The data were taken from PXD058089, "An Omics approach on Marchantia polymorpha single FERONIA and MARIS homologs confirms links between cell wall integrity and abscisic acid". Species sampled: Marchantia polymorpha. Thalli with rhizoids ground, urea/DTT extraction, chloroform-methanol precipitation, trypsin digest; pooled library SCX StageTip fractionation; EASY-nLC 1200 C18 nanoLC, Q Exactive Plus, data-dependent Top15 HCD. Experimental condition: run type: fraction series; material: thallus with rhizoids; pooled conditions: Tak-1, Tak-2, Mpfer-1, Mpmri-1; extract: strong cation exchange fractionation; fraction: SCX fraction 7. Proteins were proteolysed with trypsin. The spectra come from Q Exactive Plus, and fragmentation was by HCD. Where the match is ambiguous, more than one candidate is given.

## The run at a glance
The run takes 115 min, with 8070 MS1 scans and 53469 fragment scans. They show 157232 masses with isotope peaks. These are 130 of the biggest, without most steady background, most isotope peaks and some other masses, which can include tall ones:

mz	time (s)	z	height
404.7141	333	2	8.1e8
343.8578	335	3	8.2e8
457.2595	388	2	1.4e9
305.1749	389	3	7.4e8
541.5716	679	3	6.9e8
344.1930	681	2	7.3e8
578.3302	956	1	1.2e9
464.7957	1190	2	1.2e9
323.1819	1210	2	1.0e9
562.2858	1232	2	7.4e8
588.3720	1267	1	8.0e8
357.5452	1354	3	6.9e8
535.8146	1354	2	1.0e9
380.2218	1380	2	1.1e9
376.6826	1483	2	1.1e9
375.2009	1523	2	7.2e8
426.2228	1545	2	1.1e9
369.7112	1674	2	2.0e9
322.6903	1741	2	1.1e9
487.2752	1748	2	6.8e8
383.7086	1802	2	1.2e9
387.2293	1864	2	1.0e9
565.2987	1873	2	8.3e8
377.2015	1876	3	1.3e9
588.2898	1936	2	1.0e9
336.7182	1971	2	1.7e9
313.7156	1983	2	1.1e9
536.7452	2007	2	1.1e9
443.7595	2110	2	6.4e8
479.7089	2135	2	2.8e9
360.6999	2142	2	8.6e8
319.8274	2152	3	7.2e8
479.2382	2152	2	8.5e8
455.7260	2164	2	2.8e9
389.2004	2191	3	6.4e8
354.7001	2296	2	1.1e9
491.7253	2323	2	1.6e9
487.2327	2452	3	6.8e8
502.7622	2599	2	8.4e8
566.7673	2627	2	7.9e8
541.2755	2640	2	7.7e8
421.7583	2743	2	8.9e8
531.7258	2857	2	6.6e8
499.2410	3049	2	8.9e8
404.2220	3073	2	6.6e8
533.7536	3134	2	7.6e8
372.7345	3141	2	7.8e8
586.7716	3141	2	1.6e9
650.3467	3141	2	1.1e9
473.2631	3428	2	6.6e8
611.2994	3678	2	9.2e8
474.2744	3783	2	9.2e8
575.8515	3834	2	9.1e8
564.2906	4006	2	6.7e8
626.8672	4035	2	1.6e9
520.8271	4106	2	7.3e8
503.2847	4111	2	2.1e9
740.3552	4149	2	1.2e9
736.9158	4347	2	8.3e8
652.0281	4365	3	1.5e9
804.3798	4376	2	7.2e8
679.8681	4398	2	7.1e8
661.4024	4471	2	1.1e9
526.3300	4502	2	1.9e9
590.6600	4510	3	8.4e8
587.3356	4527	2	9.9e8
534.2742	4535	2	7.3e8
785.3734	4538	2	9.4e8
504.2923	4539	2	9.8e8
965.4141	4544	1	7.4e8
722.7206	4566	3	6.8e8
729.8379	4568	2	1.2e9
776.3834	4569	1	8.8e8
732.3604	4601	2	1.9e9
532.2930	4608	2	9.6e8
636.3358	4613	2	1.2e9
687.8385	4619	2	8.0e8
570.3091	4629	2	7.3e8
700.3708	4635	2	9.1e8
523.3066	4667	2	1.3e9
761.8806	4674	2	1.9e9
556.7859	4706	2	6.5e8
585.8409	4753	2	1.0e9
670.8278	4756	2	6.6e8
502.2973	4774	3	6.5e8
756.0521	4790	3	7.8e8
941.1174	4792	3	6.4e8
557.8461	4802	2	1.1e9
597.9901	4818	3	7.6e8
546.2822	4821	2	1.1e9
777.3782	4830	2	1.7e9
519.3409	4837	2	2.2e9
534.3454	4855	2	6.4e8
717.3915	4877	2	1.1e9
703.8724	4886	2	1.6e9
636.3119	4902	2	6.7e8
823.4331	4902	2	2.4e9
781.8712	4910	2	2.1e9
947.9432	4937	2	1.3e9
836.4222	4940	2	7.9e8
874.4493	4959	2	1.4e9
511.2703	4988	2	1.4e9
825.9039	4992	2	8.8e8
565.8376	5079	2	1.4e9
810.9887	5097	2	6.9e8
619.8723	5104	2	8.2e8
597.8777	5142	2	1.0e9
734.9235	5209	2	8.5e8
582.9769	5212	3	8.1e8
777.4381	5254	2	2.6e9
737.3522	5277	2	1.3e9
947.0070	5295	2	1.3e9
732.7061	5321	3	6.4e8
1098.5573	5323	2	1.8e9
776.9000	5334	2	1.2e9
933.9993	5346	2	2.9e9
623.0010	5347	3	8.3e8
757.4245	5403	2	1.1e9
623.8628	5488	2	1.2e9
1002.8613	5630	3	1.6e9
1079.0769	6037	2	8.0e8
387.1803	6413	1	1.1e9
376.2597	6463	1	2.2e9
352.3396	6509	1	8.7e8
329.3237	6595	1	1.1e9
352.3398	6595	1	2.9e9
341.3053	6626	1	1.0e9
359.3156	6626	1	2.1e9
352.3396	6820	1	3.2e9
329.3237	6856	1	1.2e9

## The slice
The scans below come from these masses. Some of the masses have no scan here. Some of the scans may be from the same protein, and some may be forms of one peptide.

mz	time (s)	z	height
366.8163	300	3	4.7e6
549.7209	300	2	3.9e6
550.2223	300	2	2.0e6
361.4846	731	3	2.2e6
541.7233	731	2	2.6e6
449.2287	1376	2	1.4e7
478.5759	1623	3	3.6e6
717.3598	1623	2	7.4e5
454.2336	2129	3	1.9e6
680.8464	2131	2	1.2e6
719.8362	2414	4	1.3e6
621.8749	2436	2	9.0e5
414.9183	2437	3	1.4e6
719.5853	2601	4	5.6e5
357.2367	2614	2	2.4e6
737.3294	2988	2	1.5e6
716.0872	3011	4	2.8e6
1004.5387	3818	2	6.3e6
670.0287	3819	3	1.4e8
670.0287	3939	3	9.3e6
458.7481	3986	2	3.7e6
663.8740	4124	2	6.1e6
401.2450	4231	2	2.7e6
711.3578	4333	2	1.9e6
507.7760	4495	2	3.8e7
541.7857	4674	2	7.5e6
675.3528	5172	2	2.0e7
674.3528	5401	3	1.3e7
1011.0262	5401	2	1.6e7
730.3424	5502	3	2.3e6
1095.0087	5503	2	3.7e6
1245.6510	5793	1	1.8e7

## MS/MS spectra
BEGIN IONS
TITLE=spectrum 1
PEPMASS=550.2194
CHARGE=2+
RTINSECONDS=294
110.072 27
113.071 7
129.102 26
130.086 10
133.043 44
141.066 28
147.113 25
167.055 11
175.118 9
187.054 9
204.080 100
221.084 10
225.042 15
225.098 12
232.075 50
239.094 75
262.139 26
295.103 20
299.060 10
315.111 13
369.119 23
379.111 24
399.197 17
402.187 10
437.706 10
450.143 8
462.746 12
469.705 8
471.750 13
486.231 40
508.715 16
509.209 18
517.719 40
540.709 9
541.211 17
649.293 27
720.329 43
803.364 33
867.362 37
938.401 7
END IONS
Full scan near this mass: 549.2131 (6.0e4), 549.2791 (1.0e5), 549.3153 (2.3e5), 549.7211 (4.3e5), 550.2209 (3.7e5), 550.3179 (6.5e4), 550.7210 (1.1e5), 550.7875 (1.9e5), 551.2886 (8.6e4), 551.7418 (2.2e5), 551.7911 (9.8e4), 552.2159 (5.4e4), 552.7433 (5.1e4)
Fragment assignments:
147.113 y1 +K
262.139 y2 +D
399.197 y3 +H
486.231 y4 +S
649.293 y5 +Y
720.329 y6 +A
867.362 y7 +M[+15.9949]
938.401 y8 +A
469.705 y8++
232.075 b2 +C[+57.0215]A
379.111 b3 +M[+15.9949]
450.143 b4 +A
129.102 y1-H2O
130.086 y1-NH3
803.364 y7-CH4SO
437.706 y8-CH4SO++
315.111 b3-CH4SO
133.043 a1
204.080 a2
517.719 prec-CH4SO++
540.709 prec-H2O++
541.211 prec-NH3++
225.098 internal SH
110.072 immonium H
Possible sequences:
- C[+57.0215]AM[+15.9949]AYSHDK selected as M+1, probability 90%

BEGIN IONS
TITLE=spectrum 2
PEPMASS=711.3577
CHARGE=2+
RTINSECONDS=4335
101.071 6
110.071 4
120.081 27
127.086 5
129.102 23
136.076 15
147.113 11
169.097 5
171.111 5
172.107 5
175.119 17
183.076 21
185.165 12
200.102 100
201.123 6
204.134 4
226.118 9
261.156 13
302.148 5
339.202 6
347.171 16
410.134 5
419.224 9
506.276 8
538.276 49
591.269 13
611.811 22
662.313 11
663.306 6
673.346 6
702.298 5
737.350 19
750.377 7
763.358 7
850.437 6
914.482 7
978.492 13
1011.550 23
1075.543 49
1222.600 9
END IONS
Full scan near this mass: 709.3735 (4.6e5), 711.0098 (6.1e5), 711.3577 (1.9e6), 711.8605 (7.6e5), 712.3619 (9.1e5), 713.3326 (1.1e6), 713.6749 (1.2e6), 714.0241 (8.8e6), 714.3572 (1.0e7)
Fragment assignments:
147.113 y1 +K
204.134 y2 +G
261.156 y3 +G
737.350 y7
850.437 y8 +I
978.492 y10 +GA
1075.543 y11 +P
538.276 y11++
611.811 y12++ +F
200.102 b2 +AQ
347.171 b3 +F
129.102 y1-H2O
673.346 y7-CH4SO
1011.550 y11-CH4SO
506.276 y11-CH4SO++
183.076 b2-NH3
172.107 a2
171.111 internal IG
201.123 internal IS
226.118 internal PGA
302.148 internal FPG
339.202 internal PGAI
101.071 immonium Q
120.081 immonium F
Possible sequences:
- AQFPGAISM[+15.9949]EIGGK, probability 99%

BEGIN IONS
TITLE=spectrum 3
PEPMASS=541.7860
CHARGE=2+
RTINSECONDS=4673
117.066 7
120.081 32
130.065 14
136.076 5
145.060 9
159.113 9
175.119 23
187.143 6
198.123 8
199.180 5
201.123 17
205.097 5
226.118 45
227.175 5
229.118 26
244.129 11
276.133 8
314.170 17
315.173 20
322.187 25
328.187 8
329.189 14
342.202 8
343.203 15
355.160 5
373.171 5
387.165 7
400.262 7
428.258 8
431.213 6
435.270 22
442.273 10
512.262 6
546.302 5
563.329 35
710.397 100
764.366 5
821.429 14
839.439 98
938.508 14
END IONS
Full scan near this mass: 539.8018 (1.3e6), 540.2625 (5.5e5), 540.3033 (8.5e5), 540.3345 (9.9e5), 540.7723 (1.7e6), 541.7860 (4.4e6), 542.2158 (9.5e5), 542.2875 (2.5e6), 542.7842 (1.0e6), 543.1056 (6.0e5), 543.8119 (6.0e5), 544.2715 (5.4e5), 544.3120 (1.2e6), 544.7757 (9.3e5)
Fragment assignments:
175.119 y1 +R
322.187 y2 +F
435.270 y3 +I
563.329 y4 +Q
710.397 y5 +F
839.439 y6 +E
938.508 y7 +V
145.060 b2 +GS
244.129 b3 +V
373.171 b4 +E
546.302 y4-NH3
821.429 y6-H2O
226.118 b3-H2O
355.160 b4-H2O
117.066 a2
201.123 internal VE-CO
229.118 internal VE
276.133 internal FQ
120.081 immonium F
Possible sequences:
- GSVEFQIFR, probability 99%

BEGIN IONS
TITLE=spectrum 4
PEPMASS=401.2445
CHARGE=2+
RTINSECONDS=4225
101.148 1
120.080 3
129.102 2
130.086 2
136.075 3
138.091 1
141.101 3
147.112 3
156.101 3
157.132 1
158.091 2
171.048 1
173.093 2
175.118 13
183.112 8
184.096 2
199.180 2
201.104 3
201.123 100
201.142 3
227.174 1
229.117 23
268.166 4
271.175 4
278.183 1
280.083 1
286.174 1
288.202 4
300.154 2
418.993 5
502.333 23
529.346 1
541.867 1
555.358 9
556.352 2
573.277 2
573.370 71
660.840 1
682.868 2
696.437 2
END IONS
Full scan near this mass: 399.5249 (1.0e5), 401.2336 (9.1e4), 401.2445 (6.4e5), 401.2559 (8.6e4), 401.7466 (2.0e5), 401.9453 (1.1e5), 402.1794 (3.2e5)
Fragment assignments:
175.118 y1 +R
288.202 y2 +I
502.333 y4 +TL
573.370 y5 +A
229.117 b2 +DL
300.154 b3 +A
158.091 y1-NH3
271.175 y2-NH3
555.358 y5-H2O
278.183 y5-H2O++
201.123 a2
173.093 internal AT
199.180 internal LI-CO
227.174 internal LI
268.166 internal LAT-H2O
286.174 internal LAT
Possible sequences:
- DLATLIR, probability 90%

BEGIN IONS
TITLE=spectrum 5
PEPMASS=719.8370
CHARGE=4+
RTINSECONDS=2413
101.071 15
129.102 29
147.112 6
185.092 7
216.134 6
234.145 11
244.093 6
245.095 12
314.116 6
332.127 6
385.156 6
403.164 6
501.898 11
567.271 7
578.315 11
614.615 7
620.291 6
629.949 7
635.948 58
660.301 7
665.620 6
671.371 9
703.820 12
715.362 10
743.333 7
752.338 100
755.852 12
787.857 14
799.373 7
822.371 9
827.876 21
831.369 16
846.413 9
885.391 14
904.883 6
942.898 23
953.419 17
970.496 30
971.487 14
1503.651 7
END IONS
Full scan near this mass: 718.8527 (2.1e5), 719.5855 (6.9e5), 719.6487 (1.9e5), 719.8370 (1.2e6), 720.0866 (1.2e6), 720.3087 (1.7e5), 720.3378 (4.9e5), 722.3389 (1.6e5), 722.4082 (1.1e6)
Fragment assignments:
147.112 y1 +K
234.145 y2 +S
578.315 y6
715.362 y7 +H
846.413 y8 +M
567.271 y11++ +SAE
660.301 y13++ +GE
703.820 y14++ +S
1503.651 y15 +P
752.338 y15++
501.898 y15+++
787.857 y16++ +A
831.369 y17++ +S
904.883 y18++ +M[+15.9949]
953.419 y19++ +P
635.948 y19+++
671.371 b6
970.496 b9 +GQN
129.102 y1-H2O
216.134 y2-H2O
743.333 y15-H2O++
822.371 y17-H2O++
185.092 internal PS
244.093 internal QD
245.095 internal PM[+15.9949]
314.116 internal PM[+15.9949]S-H2O
332.127 internal PM[+15.9949]S
403.164 internal PM[+15.9949]SA
101.071 immonium Q
Possible sequences:
- VKQDSLGQNPM[+15.9949]SAPSGESAEMHGTSVSK selected as M+1, probability 95%

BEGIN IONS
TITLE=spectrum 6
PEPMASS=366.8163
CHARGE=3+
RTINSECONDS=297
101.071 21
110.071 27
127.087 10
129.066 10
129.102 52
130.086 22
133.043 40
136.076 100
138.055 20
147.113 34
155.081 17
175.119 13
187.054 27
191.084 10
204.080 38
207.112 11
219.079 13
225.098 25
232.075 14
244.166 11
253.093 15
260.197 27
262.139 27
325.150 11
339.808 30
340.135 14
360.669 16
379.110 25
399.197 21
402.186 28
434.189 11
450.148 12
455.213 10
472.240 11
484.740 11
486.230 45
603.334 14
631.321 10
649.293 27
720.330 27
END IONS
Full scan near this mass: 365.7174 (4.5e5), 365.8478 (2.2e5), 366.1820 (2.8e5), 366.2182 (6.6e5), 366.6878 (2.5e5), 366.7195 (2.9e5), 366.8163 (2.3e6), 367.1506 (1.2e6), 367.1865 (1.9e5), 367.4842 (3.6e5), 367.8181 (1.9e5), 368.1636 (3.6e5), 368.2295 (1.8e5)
Fragment assignments:
147.113 y1 +K
262.139 y2 +D
399.197 y3 +H
486.230 y4 +S
649.293 y5 +Y
325.150 y5++
720.330 y6 +A
360.669 y6++
434.189 y7++ +M[+15.9949]
232.075 b2 +C[+57.0215]A
379.110 b3 +M[+15.9949]
450.148 b4 +A
129.102 y1-H2O
130.086 y1-NH3
402.186 y7-CH4SO++
133.043 a1
204.080 a2
191.084 internal AM[+15.9949]-CO
219.079 internal AM[+15.9949]
225.098 internal SH
253.093 internal HD
110.071 immonium H
136.076 immonium Y
Possible sequences:
- C[+57.0215]AM[+15.9949]AYSHDK, probability 99%

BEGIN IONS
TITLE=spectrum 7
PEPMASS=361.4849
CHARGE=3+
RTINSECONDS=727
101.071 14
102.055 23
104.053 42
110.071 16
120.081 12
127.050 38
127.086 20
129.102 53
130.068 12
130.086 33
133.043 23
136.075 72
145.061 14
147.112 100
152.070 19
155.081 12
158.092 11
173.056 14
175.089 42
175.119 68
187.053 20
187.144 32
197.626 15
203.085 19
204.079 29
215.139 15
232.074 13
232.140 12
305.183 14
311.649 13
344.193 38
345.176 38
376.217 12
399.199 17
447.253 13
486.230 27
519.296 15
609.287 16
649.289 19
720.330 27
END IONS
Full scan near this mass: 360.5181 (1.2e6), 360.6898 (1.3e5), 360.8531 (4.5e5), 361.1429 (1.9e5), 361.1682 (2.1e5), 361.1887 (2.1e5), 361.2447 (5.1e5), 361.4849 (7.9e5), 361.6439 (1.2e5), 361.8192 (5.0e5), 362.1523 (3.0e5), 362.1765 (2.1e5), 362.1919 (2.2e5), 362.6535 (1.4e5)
Compared with scan 6, the neutral mass is about 15.99 Da lighter. Shared peaks include scan 6's b2, y1, y3, y4, y5 and y6.
Fragment assignments:
147.112 y1 +K
399.199 y3 +HD
486.230 y4 +S
649.289 y5 +Y
720.330 y6 +A
232.074 b2 +C[+57.0215]A
129.102 y1-H2O
130.086 y1-NH3
133.043 a1
204.079 a2
175.089 internal AM-CO
203.085 internal AM
104.053 immonium M
110.071 immonium H
136.075 immonium Y
Possible sequences:
- C[+57.0215]AMAYSHDK, probability 99%

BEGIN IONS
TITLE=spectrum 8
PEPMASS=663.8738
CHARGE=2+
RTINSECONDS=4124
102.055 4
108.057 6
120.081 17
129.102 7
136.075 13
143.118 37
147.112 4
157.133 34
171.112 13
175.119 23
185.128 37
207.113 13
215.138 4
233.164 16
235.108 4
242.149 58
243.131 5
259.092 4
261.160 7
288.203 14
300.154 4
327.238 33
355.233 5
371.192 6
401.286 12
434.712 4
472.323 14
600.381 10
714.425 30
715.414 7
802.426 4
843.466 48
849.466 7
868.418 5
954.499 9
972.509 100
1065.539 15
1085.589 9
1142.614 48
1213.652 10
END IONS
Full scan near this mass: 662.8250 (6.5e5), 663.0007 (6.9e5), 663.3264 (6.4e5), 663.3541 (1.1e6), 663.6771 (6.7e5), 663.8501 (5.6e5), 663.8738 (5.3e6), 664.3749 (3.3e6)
Fragment assignments:
175.119 y1 +R
288.203 y2 +L
401.286 y3 +L
472.323 y4 +A
600.381 y5 +Q
714.425 y6 +N
843.466 y7 +E
972.509 y8 +E
1085.589 y9 +I
1142.614 y10 +G
1213.652 y11 +A
185.128 b2 +LA
242.149 b3 +G
355.233 b4 +I
954.499 y8-H2O
157.133 a2
327.238 a4
143.118 internal GI-CO
171.112 internal GI
215.138 internal IE-CO
243.131 internal IE
259.092 internal EE
300.154 internal GIE
371.192 internal AGIE
102.055 immonium E
Possible sequences:
- LAGIEENQALLR, probability 99%

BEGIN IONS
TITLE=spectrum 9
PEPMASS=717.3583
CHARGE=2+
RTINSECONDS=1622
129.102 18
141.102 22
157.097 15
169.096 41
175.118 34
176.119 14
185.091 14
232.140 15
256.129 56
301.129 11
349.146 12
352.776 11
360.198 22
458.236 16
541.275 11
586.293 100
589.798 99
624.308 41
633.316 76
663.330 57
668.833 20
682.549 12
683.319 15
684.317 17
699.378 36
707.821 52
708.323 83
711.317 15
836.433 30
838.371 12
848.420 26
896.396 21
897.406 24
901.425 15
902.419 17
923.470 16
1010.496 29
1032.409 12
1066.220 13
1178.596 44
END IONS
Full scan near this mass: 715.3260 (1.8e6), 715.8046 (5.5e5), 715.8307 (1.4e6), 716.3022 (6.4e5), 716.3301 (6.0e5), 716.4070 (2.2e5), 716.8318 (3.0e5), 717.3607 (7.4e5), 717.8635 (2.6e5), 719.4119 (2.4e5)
Fragment assignments:
175.118 y1 +R
360.198 y3 +GQ
586.293 y5 +PE
699.378 y6 +L
836.433 y7 +H
923.470 y8 +S
1010.496 y9 +S
541.275 y10++ +A
1178.596 y11 +P
589.798 y11++
633.316 y12++ +S
668.833 y13++ +A
169.096 b2 +PA
256.129 b3 +S
848.420 b9
624.308 y12-H2O++
141.102 a2
157.097 internal SP-CO
185.091 internal SP
Possible sequences:
- PASPASSHLPEGQR, probability 99%

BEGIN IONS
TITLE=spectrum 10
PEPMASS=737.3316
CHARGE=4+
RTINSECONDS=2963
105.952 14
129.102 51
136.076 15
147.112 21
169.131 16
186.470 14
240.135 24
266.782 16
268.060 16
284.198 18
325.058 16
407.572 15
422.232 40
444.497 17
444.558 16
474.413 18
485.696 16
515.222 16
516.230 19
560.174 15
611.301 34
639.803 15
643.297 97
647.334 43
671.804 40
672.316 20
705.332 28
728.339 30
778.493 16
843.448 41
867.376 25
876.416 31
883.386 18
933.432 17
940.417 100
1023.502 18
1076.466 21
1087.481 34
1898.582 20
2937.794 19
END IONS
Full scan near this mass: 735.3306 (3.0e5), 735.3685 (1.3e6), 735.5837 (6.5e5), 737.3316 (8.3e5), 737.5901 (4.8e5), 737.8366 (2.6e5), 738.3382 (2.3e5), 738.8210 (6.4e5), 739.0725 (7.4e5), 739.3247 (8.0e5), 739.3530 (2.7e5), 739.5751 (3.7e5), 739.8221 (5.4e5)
Fragment assignments: -
Possible sequences: unassigned

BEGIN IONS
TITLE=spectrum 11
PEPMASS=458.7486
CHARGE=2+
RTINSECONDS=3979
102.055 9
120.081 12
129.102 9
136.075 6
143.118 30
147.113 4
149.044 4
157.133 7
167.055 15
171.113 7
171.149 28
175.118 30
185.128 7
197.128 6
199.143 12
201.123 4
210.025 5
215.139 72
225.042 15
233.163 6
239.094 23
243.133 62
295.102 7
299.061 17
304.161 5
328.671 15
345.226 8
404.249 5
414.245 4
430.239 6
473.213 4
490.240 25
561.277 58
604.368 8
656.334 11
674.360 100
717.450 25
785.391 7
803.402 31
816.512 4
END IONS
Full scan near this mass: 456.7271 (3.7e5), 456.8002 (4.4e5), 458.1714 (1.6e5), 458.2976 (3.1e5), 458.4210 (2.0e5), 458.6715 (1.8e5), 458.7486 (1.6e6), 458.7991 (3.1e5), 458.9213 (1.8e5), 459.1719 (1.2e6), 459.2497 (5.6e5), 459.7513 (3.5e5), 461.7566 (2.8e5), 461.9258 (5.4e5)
Fragment assignments:
175.118 y1 +R
304.161 y2 +E
490.240 y3 +W
561.277 y4 +A
674.360 y5 +I
803.402 y6 +E
243.133 b2 +LE
473.213 y3-NH3
785.391 y6-H2O
215.139 a2
157.133 internal IA-CO
185.128 internal IA
102.055 immonium E
Possible sequences:
- LEIAWER, probability 99%

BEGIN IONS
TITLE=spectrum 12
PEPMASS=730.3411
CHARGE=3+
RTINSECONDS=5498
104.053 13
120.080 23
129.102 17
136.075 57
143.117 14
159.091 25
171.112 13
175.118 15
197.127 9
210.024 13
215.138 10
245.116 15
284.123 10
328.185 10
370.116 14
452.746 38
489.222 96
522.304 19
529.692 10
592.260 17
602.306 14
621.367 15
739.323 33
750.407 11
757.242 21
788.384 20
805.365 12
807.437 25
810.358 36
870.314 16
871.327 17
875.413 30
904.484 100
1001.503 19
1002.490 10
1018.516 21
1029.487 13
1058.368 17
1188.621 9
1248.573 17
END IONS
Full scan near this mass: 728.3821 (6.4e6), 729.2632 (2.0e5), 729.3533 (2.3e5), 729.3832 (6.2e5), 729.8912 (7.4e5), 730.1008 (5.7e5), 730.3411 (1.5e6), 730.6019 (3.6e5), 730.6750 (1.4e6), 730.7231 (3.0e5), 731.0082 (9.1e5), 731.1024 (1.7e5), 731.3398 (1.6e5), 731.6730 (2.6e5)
Fragment assignments:
592.260 y5
739.323 y6 +F
810.358 y7 +A
197.127 b2 +VP
129.102 y1-H2O
1248.573 b12-H2O
120.080 immonium F
159.091 immonium W
Possible sequences:
- VPFFWGTTADGSLAFSDDQK, probability 60%

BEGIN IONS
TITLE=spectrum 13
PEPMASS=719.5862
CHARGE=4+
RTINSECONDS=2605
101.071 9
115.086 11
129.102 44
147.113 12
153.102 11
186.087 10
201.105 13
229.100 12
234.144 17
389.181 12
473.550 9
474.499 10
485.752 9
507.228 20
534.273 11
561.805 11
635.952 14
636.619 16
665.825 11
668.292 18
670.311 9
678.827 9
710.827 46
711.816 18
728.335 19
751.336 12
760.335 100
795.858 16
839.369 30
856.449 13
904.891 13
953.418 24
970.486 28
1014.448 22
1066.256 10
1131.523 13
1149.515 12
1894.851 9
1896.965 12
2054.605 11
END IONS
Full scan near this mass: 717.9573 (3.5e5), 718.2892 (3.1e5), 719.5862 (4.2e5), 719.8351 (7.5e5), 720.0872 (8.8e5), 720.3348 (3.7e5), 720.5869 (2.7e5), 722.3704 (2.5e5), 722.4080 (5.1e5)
Fragment assignments:
147.113 y1 +K
234.144 y2 +S
1149.515 y11
668.292 y13++ +GE
711.816 y14++ +S
760.335 y15++ +P
507.228 y15+++
795.858 y16++ +A
839.369 y17++ +S
904.891 y18++ +M
953.418 y19++ +P
635.952 y19+++
856.449 b8
970.486 b9 +N
485.752 b9++
534.273 b10++ +P
678.827 b13++ +MSA
129.102 y1-H2O
1131.523 y11-H2O
728.335 y15-CH4SO++
751.336 y15-H2O++
670.311 b13-NH3++
186.087 internal GQ
201.105 internal PM-CO
229.100 internal PM
101.071 immonium Q
Possible sequences:
- VKQDSLGQNPMSAPSGESAEM[+15.9949]HGTSVSK, probability 90%

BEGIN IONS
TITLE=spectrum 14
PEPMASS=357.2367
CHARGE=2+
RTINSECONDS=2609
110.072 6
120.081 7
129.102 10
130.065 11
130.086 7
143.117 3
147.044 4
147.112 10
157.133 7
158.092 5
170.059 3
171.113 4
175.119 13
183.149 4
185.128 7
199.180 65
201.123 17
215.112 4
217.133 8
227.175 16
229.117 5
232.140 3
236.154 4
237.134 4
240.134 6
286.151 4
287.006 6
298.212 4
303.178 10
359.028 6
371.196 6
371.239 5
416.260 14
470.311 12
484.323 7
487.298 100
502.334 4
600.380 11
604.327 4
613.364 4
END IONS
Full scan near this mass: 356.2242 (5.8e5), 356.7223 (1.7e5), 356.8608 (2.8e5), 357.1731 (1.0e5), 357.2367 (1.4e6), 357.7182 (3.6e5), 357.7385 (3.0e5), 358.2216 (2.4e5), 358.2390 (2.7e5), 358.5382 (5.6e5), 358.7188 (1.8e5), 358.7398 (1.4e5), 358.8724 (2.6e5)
Fragment assignments:
175.119 y1 +R
232.140 y2 +G
303.178 y3 +A
416.260 y4 +L
487.298 y5 +A
600.380 y6 +L
227.175 b2 +LL
298.212 b3 +A
158.092 y1-NH3
215.112 y2-NH3
286.151 y3-NH3
199.180 a2
157.133 internal LA-CO
185.128 internal LA
Possible sequences:
- LLALAGR, probability 65%
- LIALAGR, probability 15%
- ILALAGR, probability 15%

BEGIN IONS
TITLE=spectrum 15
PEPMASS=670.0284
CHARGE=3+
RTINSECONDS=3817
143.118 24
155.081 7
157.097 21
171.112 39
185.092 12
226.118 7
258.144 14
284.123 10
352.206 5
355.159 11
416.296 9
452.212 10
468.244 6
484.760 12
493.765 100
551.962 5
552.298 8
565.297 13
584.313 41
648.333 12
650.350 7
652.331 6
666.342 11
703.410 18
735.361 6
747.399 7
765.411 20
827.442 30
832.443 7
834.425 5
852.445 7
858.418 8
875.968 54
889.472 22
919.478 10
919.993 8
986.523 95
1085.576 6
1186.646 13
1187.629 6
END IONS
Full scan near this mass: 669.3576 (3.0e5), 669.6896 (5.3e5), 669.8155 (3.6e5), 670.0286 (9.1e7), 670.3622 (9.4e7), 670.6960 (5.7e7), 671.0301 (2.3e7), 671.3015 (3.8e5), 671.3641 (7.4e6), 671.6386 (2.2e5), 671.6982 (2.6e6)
Fragment assignments:
416.296 y3 +LRK
703.410 y6 +GTE
352.206 y6++
832.443 y7 +E
889.472 y8 +G
986.523 y9 +P
493.765 y9++
1186.646 y11 +TV
827.442 y15++
875.968 y16++ +P
584.313 y16+++
919.478 y17++ +S
171.112 b2 +VA
258.144 b3 +S
484.760 y9-H2O++
143.118 a2
155.081 internal PG
157.097 internal SP-CO
185.092 internal SP
226.118 internal PQ
284.123 internal PGE
355.159 internal PQE
452.212 internal PPQE
468.244 internal PQEI
565.297 internal PPQEI
666.342 internal PPQEIT
Possible sequences:
- VASPPQEITVPGEGTELRK, probability 99%

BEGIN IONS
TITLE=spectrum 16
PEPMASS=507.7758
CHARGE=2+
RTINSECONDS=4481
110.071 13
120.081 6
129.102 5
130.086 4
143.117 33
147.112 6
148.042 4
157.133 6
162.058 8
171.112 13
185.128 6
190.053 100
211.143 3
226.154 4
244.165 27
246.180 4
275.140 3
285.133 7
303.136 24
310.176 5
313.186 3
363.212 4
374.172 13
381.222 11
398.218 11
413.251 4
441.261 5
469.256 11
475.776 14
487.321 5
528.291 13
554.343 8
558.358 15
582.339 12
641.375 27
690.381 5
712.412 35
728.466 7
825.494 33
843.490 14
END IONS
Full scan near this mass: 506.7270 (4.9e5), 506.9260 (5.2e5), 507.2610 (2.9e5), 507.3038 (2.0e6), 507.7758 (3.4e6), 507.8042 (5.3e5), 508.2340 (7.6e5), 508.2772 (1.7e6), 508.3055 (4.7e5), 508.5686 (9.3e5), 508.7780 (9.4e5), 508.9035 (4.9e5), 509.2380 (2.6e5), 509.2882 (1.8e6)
Fragment assignments:
147.112 y1 +K
244.165 y2 +P
381.222 y3 +H
528.291 y4 +F
641.375 y5 +L
712.412 y6 +A
825.494 y7 +L
413.251 y7++
190.053 b1 +[+42.0106]-M[+15.9949]
303.136 b2 +L
374.172 b3 +A
129.102 y1-H2O
130.086 y1-NH3
226.154 y2-H2O
363.212 y3-H2O
310.176 b3-CH4SO
162.058 a1
275.140 a2
475.776 prec-CH4SO++
157.133 internal LA-CO
185.128 internal LA
285.133 internal FH
398.218 internal LFH
469.256 internal ALFH
110.071 immonium H
120.081 immonium F
Possible sequences:
- [+42.0106]-M[+15.9949]LALFHPK, probability 99%

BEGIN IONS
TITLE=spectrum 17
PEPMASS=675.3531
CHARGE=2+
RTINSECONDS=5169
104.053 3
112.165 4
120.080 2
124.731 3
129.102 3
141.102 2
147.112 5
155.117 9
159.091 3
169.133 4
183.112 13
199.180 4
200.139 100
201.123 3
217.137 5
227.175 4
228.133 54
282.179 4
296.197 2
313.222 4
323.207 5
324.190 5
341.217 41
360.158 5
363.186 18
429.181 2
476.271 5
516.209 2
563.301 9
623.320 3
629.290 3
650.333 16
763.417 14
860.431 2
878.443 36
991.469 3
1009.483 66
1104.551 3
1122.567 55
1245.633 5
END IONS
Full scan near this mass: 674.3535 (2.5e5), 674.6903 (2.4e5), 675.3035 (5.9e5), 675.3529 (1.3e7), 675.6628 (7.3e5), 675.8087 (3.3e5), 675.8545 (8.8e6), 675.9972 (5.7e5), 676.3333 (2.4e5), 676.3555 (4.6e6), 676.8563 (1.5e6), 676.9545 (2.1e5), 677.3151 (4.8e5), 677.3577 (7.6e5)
Fragment assignments:
147.112 y1 +K
363.186 y3 +SE
476.271 y4 +I
563.301 y5 +S
650.333 y6 +S
763.417 y7 +L
878.443 y8 +D
1009.483 y9 +M
1122.567 y10 +L
228.133 b2 +NL
341.217 b3 +L
129.102 y1-H2O
860.431 y8-H2O
991.469 y9-H2O
1104.551 y10-H2O
323.207 b3-H2O
324.190 b3-NH3
200.139 a2
313.222 a3
183.112 internal LS-H2O
199.180 internal LL-CO
201.123 internal LS
227.175 internal LL
360.158 internal LMD
104.053 immonium M
Possible sequences:
- NLLMDLSSISEK, probability 99%

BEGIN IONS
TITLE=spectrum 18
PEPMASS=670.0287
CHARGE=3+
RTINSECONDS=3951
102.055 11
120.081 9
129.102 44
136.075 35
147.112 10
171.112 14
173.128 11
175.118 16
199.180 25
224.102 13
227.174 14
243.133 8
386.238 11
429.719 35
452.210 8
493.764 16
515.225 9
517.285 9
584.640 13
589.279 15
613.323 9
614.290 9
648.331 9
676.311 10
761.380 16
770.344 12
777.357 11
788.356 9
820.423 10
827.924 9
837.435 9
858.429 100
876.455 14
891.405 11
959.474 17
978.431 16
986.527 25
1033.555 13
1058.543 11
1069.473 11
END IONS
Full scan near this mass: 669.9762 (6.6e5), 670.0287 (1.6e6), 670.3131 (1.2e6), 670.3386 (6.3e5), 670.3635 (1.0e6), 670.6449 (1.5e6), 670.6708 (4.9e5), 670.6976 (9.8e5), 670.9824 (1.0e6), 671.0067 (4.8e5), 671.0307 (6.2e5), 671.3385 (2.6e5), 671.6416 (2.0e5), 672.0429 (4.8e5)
Fragment assignments:
175.118 y1 +R
761.380 y7
858.429 y8 +P
429.719 y8++
1058.543 y10 +TV
386.238 b4
820.423 b8-NH3
1033.555 b10-H2O
517.285 b10-H2O++
452.210 internal PPQE
102.055 immonium E
Possible sequences:
- KVASPPQEITVPGEGTELR, probability 90%

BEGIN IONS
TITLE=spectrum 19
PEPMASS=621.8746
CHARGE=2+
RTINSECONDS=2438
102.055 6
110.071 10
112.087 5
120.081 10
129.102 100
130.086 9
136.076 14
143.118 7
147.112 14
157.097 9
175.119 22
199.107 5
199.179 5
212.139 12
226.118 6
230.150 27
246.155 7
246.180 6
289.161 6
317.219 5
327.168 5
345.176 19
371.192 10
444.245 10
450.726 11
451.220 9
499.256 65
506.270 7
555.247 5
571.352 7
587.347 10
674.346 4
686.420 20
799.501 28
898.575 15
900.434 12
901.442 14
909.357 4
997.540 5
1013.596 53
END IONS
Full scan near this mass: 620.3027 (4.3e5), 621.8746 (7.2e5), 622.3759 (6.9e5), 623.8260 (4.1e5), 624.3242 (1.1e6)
Fragment assignments:
147.112 y1 +K
246.180 y2 +V
317.219 y3 +A
587.347 y6 +NGV
686.420 y7 +V
799.501 y8 +I
898.575 y9 +V
1013.596 y10 +D
571.352 y11++ +K
230.150 b2 +TK
345.176 b3 +D
444.245 b4 +V
129.102 y1-H2O
130.086 y1-NH3
212.139 b2-H2O
327.168 b3-H2O
157.097 internal GV
Possible sequences:
- TKDVIVNGVAVK, probability 99%

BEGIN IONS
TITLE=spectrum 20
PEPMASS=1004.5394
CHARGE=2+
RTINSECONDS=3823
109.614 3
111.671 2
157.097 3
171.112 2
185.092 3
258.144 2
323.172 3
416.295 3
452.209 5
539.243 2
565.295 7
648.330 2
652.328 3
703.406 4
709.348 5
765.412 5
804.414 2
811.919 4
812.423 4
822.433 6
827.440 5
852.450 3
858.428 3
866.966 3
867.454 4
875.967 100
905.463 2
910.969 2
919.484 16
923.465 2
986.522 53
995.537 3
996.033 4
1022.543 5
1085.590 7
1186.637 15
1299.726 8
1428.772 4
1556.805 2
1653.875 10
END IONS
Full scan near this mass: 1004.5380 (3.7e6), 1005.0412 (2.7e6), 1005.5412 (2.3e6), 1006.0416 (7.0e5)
The same neutral mass as scan 15, in a different charge state and at about the same time. Shared peaks include that scan's b3, y3, y6, y9, y11, y15++, y16++ and y17++.
Fragment assignments:
416.295 y3 +LRK
703.406 y6 +GTE
986.522 y9 +PGE
1085.590 y10 +V
1186.637 y11 +T
1299.726 y12 +I
1428.772 y13 +E
1653.875 y15 +PQ
827.440 y15++
875.967 y16++ +P
919.484 y17++ +S
171.112 b2 +VA
258.144 b3 +S
709.348 b7
822.433 b8 +I
1022.543 b10 +TV
866.966 y16-H2O++
867.454 y16-NH3++
910.969 y17-NH3++
804.414 b8-H2O
905.463 b9-H2O
995.537 prec-H2O++
157.097 internal SP-CO
185.092 internal SP
323.172 internal PPQ
452.209 internal PPQE
565.295 internal PPQEI
996.033 prec-H2O++ iso1
Possible sequences:
- VASPPQEITVPGEGTELRK, probability 99%

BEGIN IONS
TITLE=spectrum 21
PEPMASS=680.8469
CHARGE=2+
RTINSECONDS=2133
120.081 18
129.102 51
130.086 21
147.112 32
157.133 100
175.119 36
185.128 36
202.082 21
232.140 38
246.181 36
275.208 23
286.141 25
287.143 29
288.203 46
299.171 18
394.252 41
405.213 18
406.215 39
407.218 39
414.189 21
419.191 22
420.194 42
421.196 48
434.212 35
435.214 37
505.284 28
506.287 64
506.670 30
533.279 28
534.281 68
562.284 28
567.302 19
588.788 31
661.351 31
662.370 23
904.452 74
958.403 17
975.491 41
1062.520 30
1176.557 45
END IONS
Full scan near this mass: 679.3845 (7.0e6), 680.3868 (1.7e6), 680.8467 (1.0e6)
Fragment assignments:
147.112 y1 +K
275.208 y2 +K
562.284 y5 +GDD
661.351 y6 +V
904.452 y8 +GW
975.491 y9 +A
1062.520 y10 +S
1176.557 y11 +N
588.788 y11++
185.128 b2 +AI
299.171 b3 +N
129.102 y1-H2O
130.086 y1-NH3
157.133 a2
Possible sequences:
- AINSAGWVGDDKK, probability 99%

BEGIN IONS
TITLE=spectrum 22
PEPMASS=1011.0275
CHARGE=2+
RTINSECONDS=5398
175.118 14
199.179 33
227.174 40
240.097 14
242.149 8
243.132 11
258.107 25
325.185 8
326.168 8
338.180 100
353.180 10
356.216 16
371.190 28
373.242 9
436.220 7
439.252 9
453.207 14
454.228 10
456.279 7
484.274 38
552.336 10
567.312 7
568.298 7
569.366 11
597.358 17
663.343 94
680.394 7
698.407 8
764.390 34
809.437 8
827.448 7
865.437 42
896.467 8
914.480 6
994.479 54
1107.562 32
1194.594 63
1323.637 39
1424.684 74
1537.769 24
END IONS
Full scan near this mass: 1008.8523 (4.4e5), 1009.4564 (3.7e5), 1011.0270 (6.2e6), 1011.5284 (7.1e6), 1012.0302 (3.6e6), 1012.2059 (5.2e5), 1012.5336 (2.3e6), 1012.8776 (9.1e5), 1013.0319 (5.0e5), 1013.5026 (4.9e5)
Fragment assignments:
175.118 y1 +R
338.180 y2 +Y
453.207 y3 +D
663.343 y5 +PI
764.390 y6 +T
865.437 y7 +T
994.479 y8 +E
1107.562 y9 +L
1194.594 y10 +S
1323.637 y11 +E
1424.684 y12 +T
1537.769 y13 +L
227.174 b2 +LL
356.216 b3 +E
484.274 b4 +Q
597.358 b5 +L
698.407 b6 +T
827.448 b7 +E
914.480 b8 +S
680.394 b6-H2O
809.437 b7-H2O
896.467 b8-H2O
199.179 a2
456.279 a4
569.366 a5
240.097 internal EQ-H2O
242.149 internal QL
243.132 internal LE
258.107 internal EQ
326.168 internal PID
353.180 internal LEQ-H2O
371.190 internal LEQ
Possible sequences:
- LLEQLTESLETTPIDYR, probability 99%

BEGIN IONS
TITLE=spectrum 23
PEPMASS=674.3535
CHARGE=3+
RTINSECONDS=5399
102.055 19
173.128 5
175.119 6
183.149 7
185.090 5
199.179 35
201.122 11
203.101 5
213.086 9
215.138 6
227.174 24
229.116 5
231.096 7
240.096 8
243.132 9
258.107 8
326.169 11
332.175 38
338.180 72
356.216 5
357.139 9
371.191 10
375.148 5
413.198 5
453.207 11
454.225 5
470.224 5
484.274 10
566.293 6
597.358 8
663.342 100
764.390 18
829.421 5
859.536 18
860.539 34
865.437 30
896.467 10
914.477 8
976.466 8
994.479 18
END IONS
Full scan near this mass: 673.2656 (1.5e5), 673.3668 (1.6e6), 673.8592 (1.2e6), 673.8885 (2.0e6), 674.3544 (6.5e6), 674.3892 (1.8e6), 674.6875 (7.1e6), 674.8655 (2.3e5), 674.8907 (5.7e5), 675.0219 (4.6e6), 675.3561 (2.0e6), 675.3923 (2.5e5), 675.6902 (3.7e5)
The same neutral mass as scan 22, at another charge and at about the same time. The peaks in common include that scan's b8, y1, y2, y3, y5, y6, y7 and y8.
Fragment assignments:
175.119 y1 +R
338.180 y2 +Y
453.207 y3 +D
566.293 y4 +I
663.342 y5 +P
332.175 y5++
764.390 y6 +T
865.437 y7 +T
994.479 y8 +E
227.174 b2 +LL
356.216 b3 +E
484.274 b4 +Q
597.358 b5 +L
914.477 b8 +TES
976.466 y8-H2O
896.467 b8-H2O
199.179 a2
173.128 internal SL-CO
185.090 internal TT-H2O
201.122 internal SL
203.101 internal TT
213.086 internal TE-H2O
215.138 internal LT
229.116 internal ID
231.096 internal TE
240.096 internal EQ-H2O
243.132 internal LE
258.107 internal EQ
326.169 internal PID
371.191 internal LEQ
102.055 immonium E
Possible sequences:
- LLEQLTESLETTPIDYR, probability 99%

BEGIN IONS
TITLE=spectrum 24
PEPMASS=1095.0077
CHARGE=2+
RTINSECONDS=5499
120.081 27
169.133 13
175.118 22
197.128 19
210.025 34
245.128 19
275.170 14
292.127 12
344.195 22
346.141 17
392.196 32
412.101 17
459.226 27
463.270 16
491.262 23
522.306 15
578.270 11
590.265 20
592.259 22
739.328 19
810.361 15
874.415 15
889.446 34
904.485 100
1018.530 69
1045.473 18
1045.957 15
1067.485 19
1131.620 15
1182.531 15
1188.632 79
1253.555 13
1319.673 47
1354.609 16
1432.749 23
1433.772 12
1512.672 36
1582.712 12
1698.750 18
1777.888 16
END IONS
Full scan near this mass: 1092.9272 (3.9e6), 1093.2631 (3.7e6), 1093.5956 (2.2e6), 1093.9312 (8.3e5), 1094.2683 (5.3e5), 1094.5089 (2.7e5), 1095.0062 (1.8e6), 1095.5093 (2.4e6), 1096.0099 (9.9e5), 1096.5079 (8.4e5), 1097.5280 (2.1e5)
Fragment assignments:
275.170 y2 +QK
592.259 y5 +SDD
739.328 y6 +F
810.361 y7 +A
1067.485 y10 +GSL
1182.531 y11 +D
1253.555 y12 +A
1354.609 y13 +T
1512.672 y15 +GT
1698.750 y16 +W
1045.473 y19++ +PFF
197.128 b2 +VP
344.195 b3 +F
491.262 b4 +F
169.133 a2
463.270 a4
392.196 internal PFF
578.270 internal PFFW
120.081 immonium F
Possible sequences:
- VPFFWGTTADGSLAFSDDQK, probability 90%

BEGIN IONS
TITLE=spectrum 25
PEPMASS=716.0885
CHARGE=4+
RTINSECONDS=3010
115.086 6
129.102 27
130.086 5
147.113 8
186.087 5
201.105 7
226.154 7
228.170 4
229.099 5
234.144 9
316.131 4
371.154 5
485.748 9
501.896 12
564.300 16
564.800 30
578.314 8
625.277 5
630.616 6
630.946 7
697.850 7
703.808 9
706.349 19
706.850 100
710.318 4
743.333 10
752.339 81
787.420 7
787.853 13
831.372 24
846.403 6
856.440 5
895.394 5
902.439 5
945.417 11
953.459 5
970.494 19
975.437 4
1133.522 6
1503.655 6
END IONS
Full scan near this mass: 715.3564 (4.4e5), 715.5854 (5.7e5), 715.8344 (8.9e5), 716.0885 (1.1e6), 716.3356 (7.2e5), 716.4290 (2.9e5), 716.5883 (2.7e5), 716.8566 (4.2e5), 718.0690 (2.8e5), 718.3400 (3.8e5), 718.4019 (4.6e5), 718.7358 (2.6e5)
Fragment assignments:
147.113 y1 +K
234.144 y2 +S
578.314 y6
846.403 y8 +MH
1133.522 y11 +SAE
703.808 y14++ +SGE
1503.655 y15 +P
752.339 y15++
501.896 y15+++
787.853 y16++ +A
831.372 y17++ +S
945.417 y19++ +PM
630.616 y19+++
228.170 b2 +VK
856.440 b8
970.494 b9 +N
485.748 b9++
129.102 y1-H2O
130.086 y1-NH3
743.333 y15-H2O++
953.459 b9-NH3
186.087 internal GQ
201.105 internal PM-CO
229.099 internal PM
316.131 internal PMS
371.154 internal PSGE
630.946 y19+++ iso1
Possible sequences:
- VKQDSLGQNPMSAPSGESAEMHGTSVSK selected as M+2, probability 90%

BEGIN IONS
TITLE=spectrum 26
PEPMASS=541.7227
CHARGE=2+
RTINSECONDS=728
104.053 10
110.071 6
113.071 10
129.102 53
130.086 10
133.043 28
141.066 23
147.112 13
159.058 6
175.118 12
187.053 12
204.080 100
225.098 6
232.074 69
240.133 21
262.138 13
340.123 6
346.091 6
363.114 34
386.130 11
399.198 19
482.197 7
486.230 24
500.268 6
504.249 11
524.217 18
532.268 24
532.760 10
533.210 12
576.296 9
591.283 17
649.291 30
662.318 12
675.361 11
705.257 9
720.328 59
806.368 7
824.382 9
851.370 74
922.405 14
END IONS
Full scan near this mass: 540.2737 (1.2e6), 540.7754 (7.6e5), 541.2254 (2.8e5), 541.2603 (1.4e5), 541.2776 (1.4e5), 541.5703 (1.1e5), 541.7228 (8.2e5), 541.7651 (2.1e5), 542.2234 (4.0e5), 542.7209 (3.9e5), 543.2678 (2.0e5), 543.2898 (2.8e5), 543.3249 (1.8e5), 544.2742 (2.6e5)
The same neutral mass as scan 7, in a different charge state and at about the same time. The peaks in common include scan 7's b2, y1, y3, y4, y5 and y6.
Fragment assignments:
147.112 y1 +K
262.138 y2 +D
399.198 y3 +H
486.230 y4 +S
649.291 y5 +Y
720.328 y6 +A
851.370 y7 +M
922.405 y8 +A
232.074 b2 +C[+57.0215]A
363.114 b3 +M
129.102 y1-H2O
130.086 y1-NH3
133.043 a1
204.080 a2
533.210 prec-NH3++
225.098 internal SH
340.123 internal SHD
104.053 immonium M
110.071 immonium H
Possible sequences:
- C[+57.0215]AMAYSHDK, probability 99%

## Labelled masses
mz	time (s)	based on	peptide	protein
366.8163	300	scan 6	C[+57.0215]AM[+15.9949]AYSHDK	DUF3700 domain-containing protein (A0A176WNU6)
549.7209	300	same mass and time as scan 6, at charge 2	C[+57.0215]AM[+15.9949]AYSHDK	DUF3700 domain-containing protein (A0A176WNU6)
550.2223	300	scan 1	C[+57.0215]AM[+15.9949]AYSHDK selected as M+1	DUF3700 domain-containing protein (A0A176WNU6)
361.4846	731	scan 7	C[+57.0215]AMAYSHDK	DUF3700 domain-containing protein (A0A176WNU6)
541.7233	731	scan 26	C[+57.0215]AMAYSHDK	DUF3700 domain-containing protein (A0A176WNU6)
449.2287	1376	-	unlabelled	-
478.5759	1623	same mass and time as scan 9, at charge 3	PASPASSHLPEGQR	Histidine-containing phosphotransfer protein (A0A176VV06)
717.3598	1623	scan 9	PASPASSHLPEGQR	Histidine-containing phosphotransfer protein (A0A176VV06)
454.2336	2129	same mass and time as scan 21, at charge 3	AINSAGWVGDDKK	S-acyltransferase (A0A176W6X7)
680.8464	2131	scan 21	AINSAGWVGDDKK	S-acyltransferase (A0A176W6X7)
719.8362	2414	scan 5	VKQDSLGQNPM[+15.9949]SAPSGESAEMHGTSVSK selected as M+1	S-acyltransferase (A0A176W6X7)
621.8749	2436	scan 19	TKDVIVNGVAVK	S-acyltransferase (A0A176W6X7)
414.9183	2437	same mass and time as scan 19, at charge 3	TKDVIVNGVAVK	S-acyltransferase (A0A176W6X7)
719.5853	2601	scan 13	VKQDSLGQNPMSAPSGESAEM[+15.9949]HGTSVSK	S-acyltransferase (A0A176W6X7)
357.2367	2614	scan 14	LLALAGR (I or L uncertain)	ABC transporter domain-containing protein (A0A176W2H0)
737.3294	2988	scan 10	unlabelled	-
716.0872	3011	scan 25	VKQDSLGQNPMSAPSGESAEMHGTSVSK selected as M+2	S-acyltransferase (A0A176W6X7)
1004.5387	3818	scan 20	VASPPQEITVPGEGTELRK	DUF3700 domain-containing protein (A0A176WNU6)
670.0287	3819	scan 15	VASPPQEITVPGEGTELRK	DUF3700 domain-containing protein (A0A176WNU6)
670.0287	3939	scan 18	KVASPPQEITVPGEGTELR	DUF3700 domain-containing protein (A0A176WNU6)
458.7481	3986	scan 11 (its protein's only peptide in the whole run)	LEIAWER	DUF2470 domain-containing protein (A0AAF6AL14) (rests on one peptide)
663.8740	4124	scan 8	LAGIEENQALLR	ABC transporter domain-containing protein (A0A176W2H0)
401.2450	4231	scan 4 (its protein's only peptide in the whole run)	DLATLIR	Uncharacterized protein (A0A176W4A7) (rests on one peptide)
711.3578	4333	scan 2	AQFPGAISM[+15.9949]EIGGK	DUF3700 domain-containing protein (A0A176WNU6)
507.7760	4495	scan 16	[+42.0106]-M[+15.9949]LALFHPK	DUF3700 domain-containing protein (A0A176WNU6)
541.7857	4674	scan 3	GSVEFQIFR	rps15
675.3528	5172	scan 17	NLLMDLSSISEK	rps15
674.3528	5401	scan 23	LLEQLTESLETTPIDYR	Histidine-containing phosphotransfer protein (A0A176VV06)
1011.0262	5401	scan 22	LLEQLTESLETTPIDYR	Histidine-containing phosphotransfer protein (A0A176VV06)
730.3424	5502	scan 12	VPFFWGTTADGSLAFSDDQK (uncertain)	DUF3700 domain-containing protein (A0A176WNU6), if the peptide is right
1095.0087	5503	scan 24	VPFFWGTTADGSLAFSDDQK	DUF3700 domain-containing protein (A0A176WNU6)
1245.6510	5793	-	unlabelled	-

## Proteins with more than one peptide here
- Scans 1, 2, 6, 7, 15, 16, 18, 20, 24 and 26: 6 peptides of DUF3700 domain-containing protein (AXG93_1593s1030, A0A176WNU6). These scans cover residues 1-27, 38-60 and 153-172 of its 253 residues. Scan 12 may belong here too.
- Scans 3 and 17: 2 peptides of Small ribosomal subunit protein uS15c (rps15, A0A2Z6DTA7). These scans cover residues 4-15 and 18-26 of its 88 residues.
- Scans 5, 13, 19, 21 and 25: 3 peptides of S-acyltransferase (AXG93_115s1640, A0A176W6X7). These scans cover residues 316-328, 480-491 and 654-681 of its 791 residues.
- Scans 8 and 14: 2 peptides of ABC transporter domain-containing protein (AXG93_473s1180, A0A176W2H0). These scans cover residues 101-112 and 223-229 of its 1517 residues.
- Scans 9, 22 and 23: 2 peptides of Histidine-containing phosphotransfer protein (AXG93_2752s2180, A0A176VV06). These scans cover residues 2-15 and 167-183 of its 262 residues.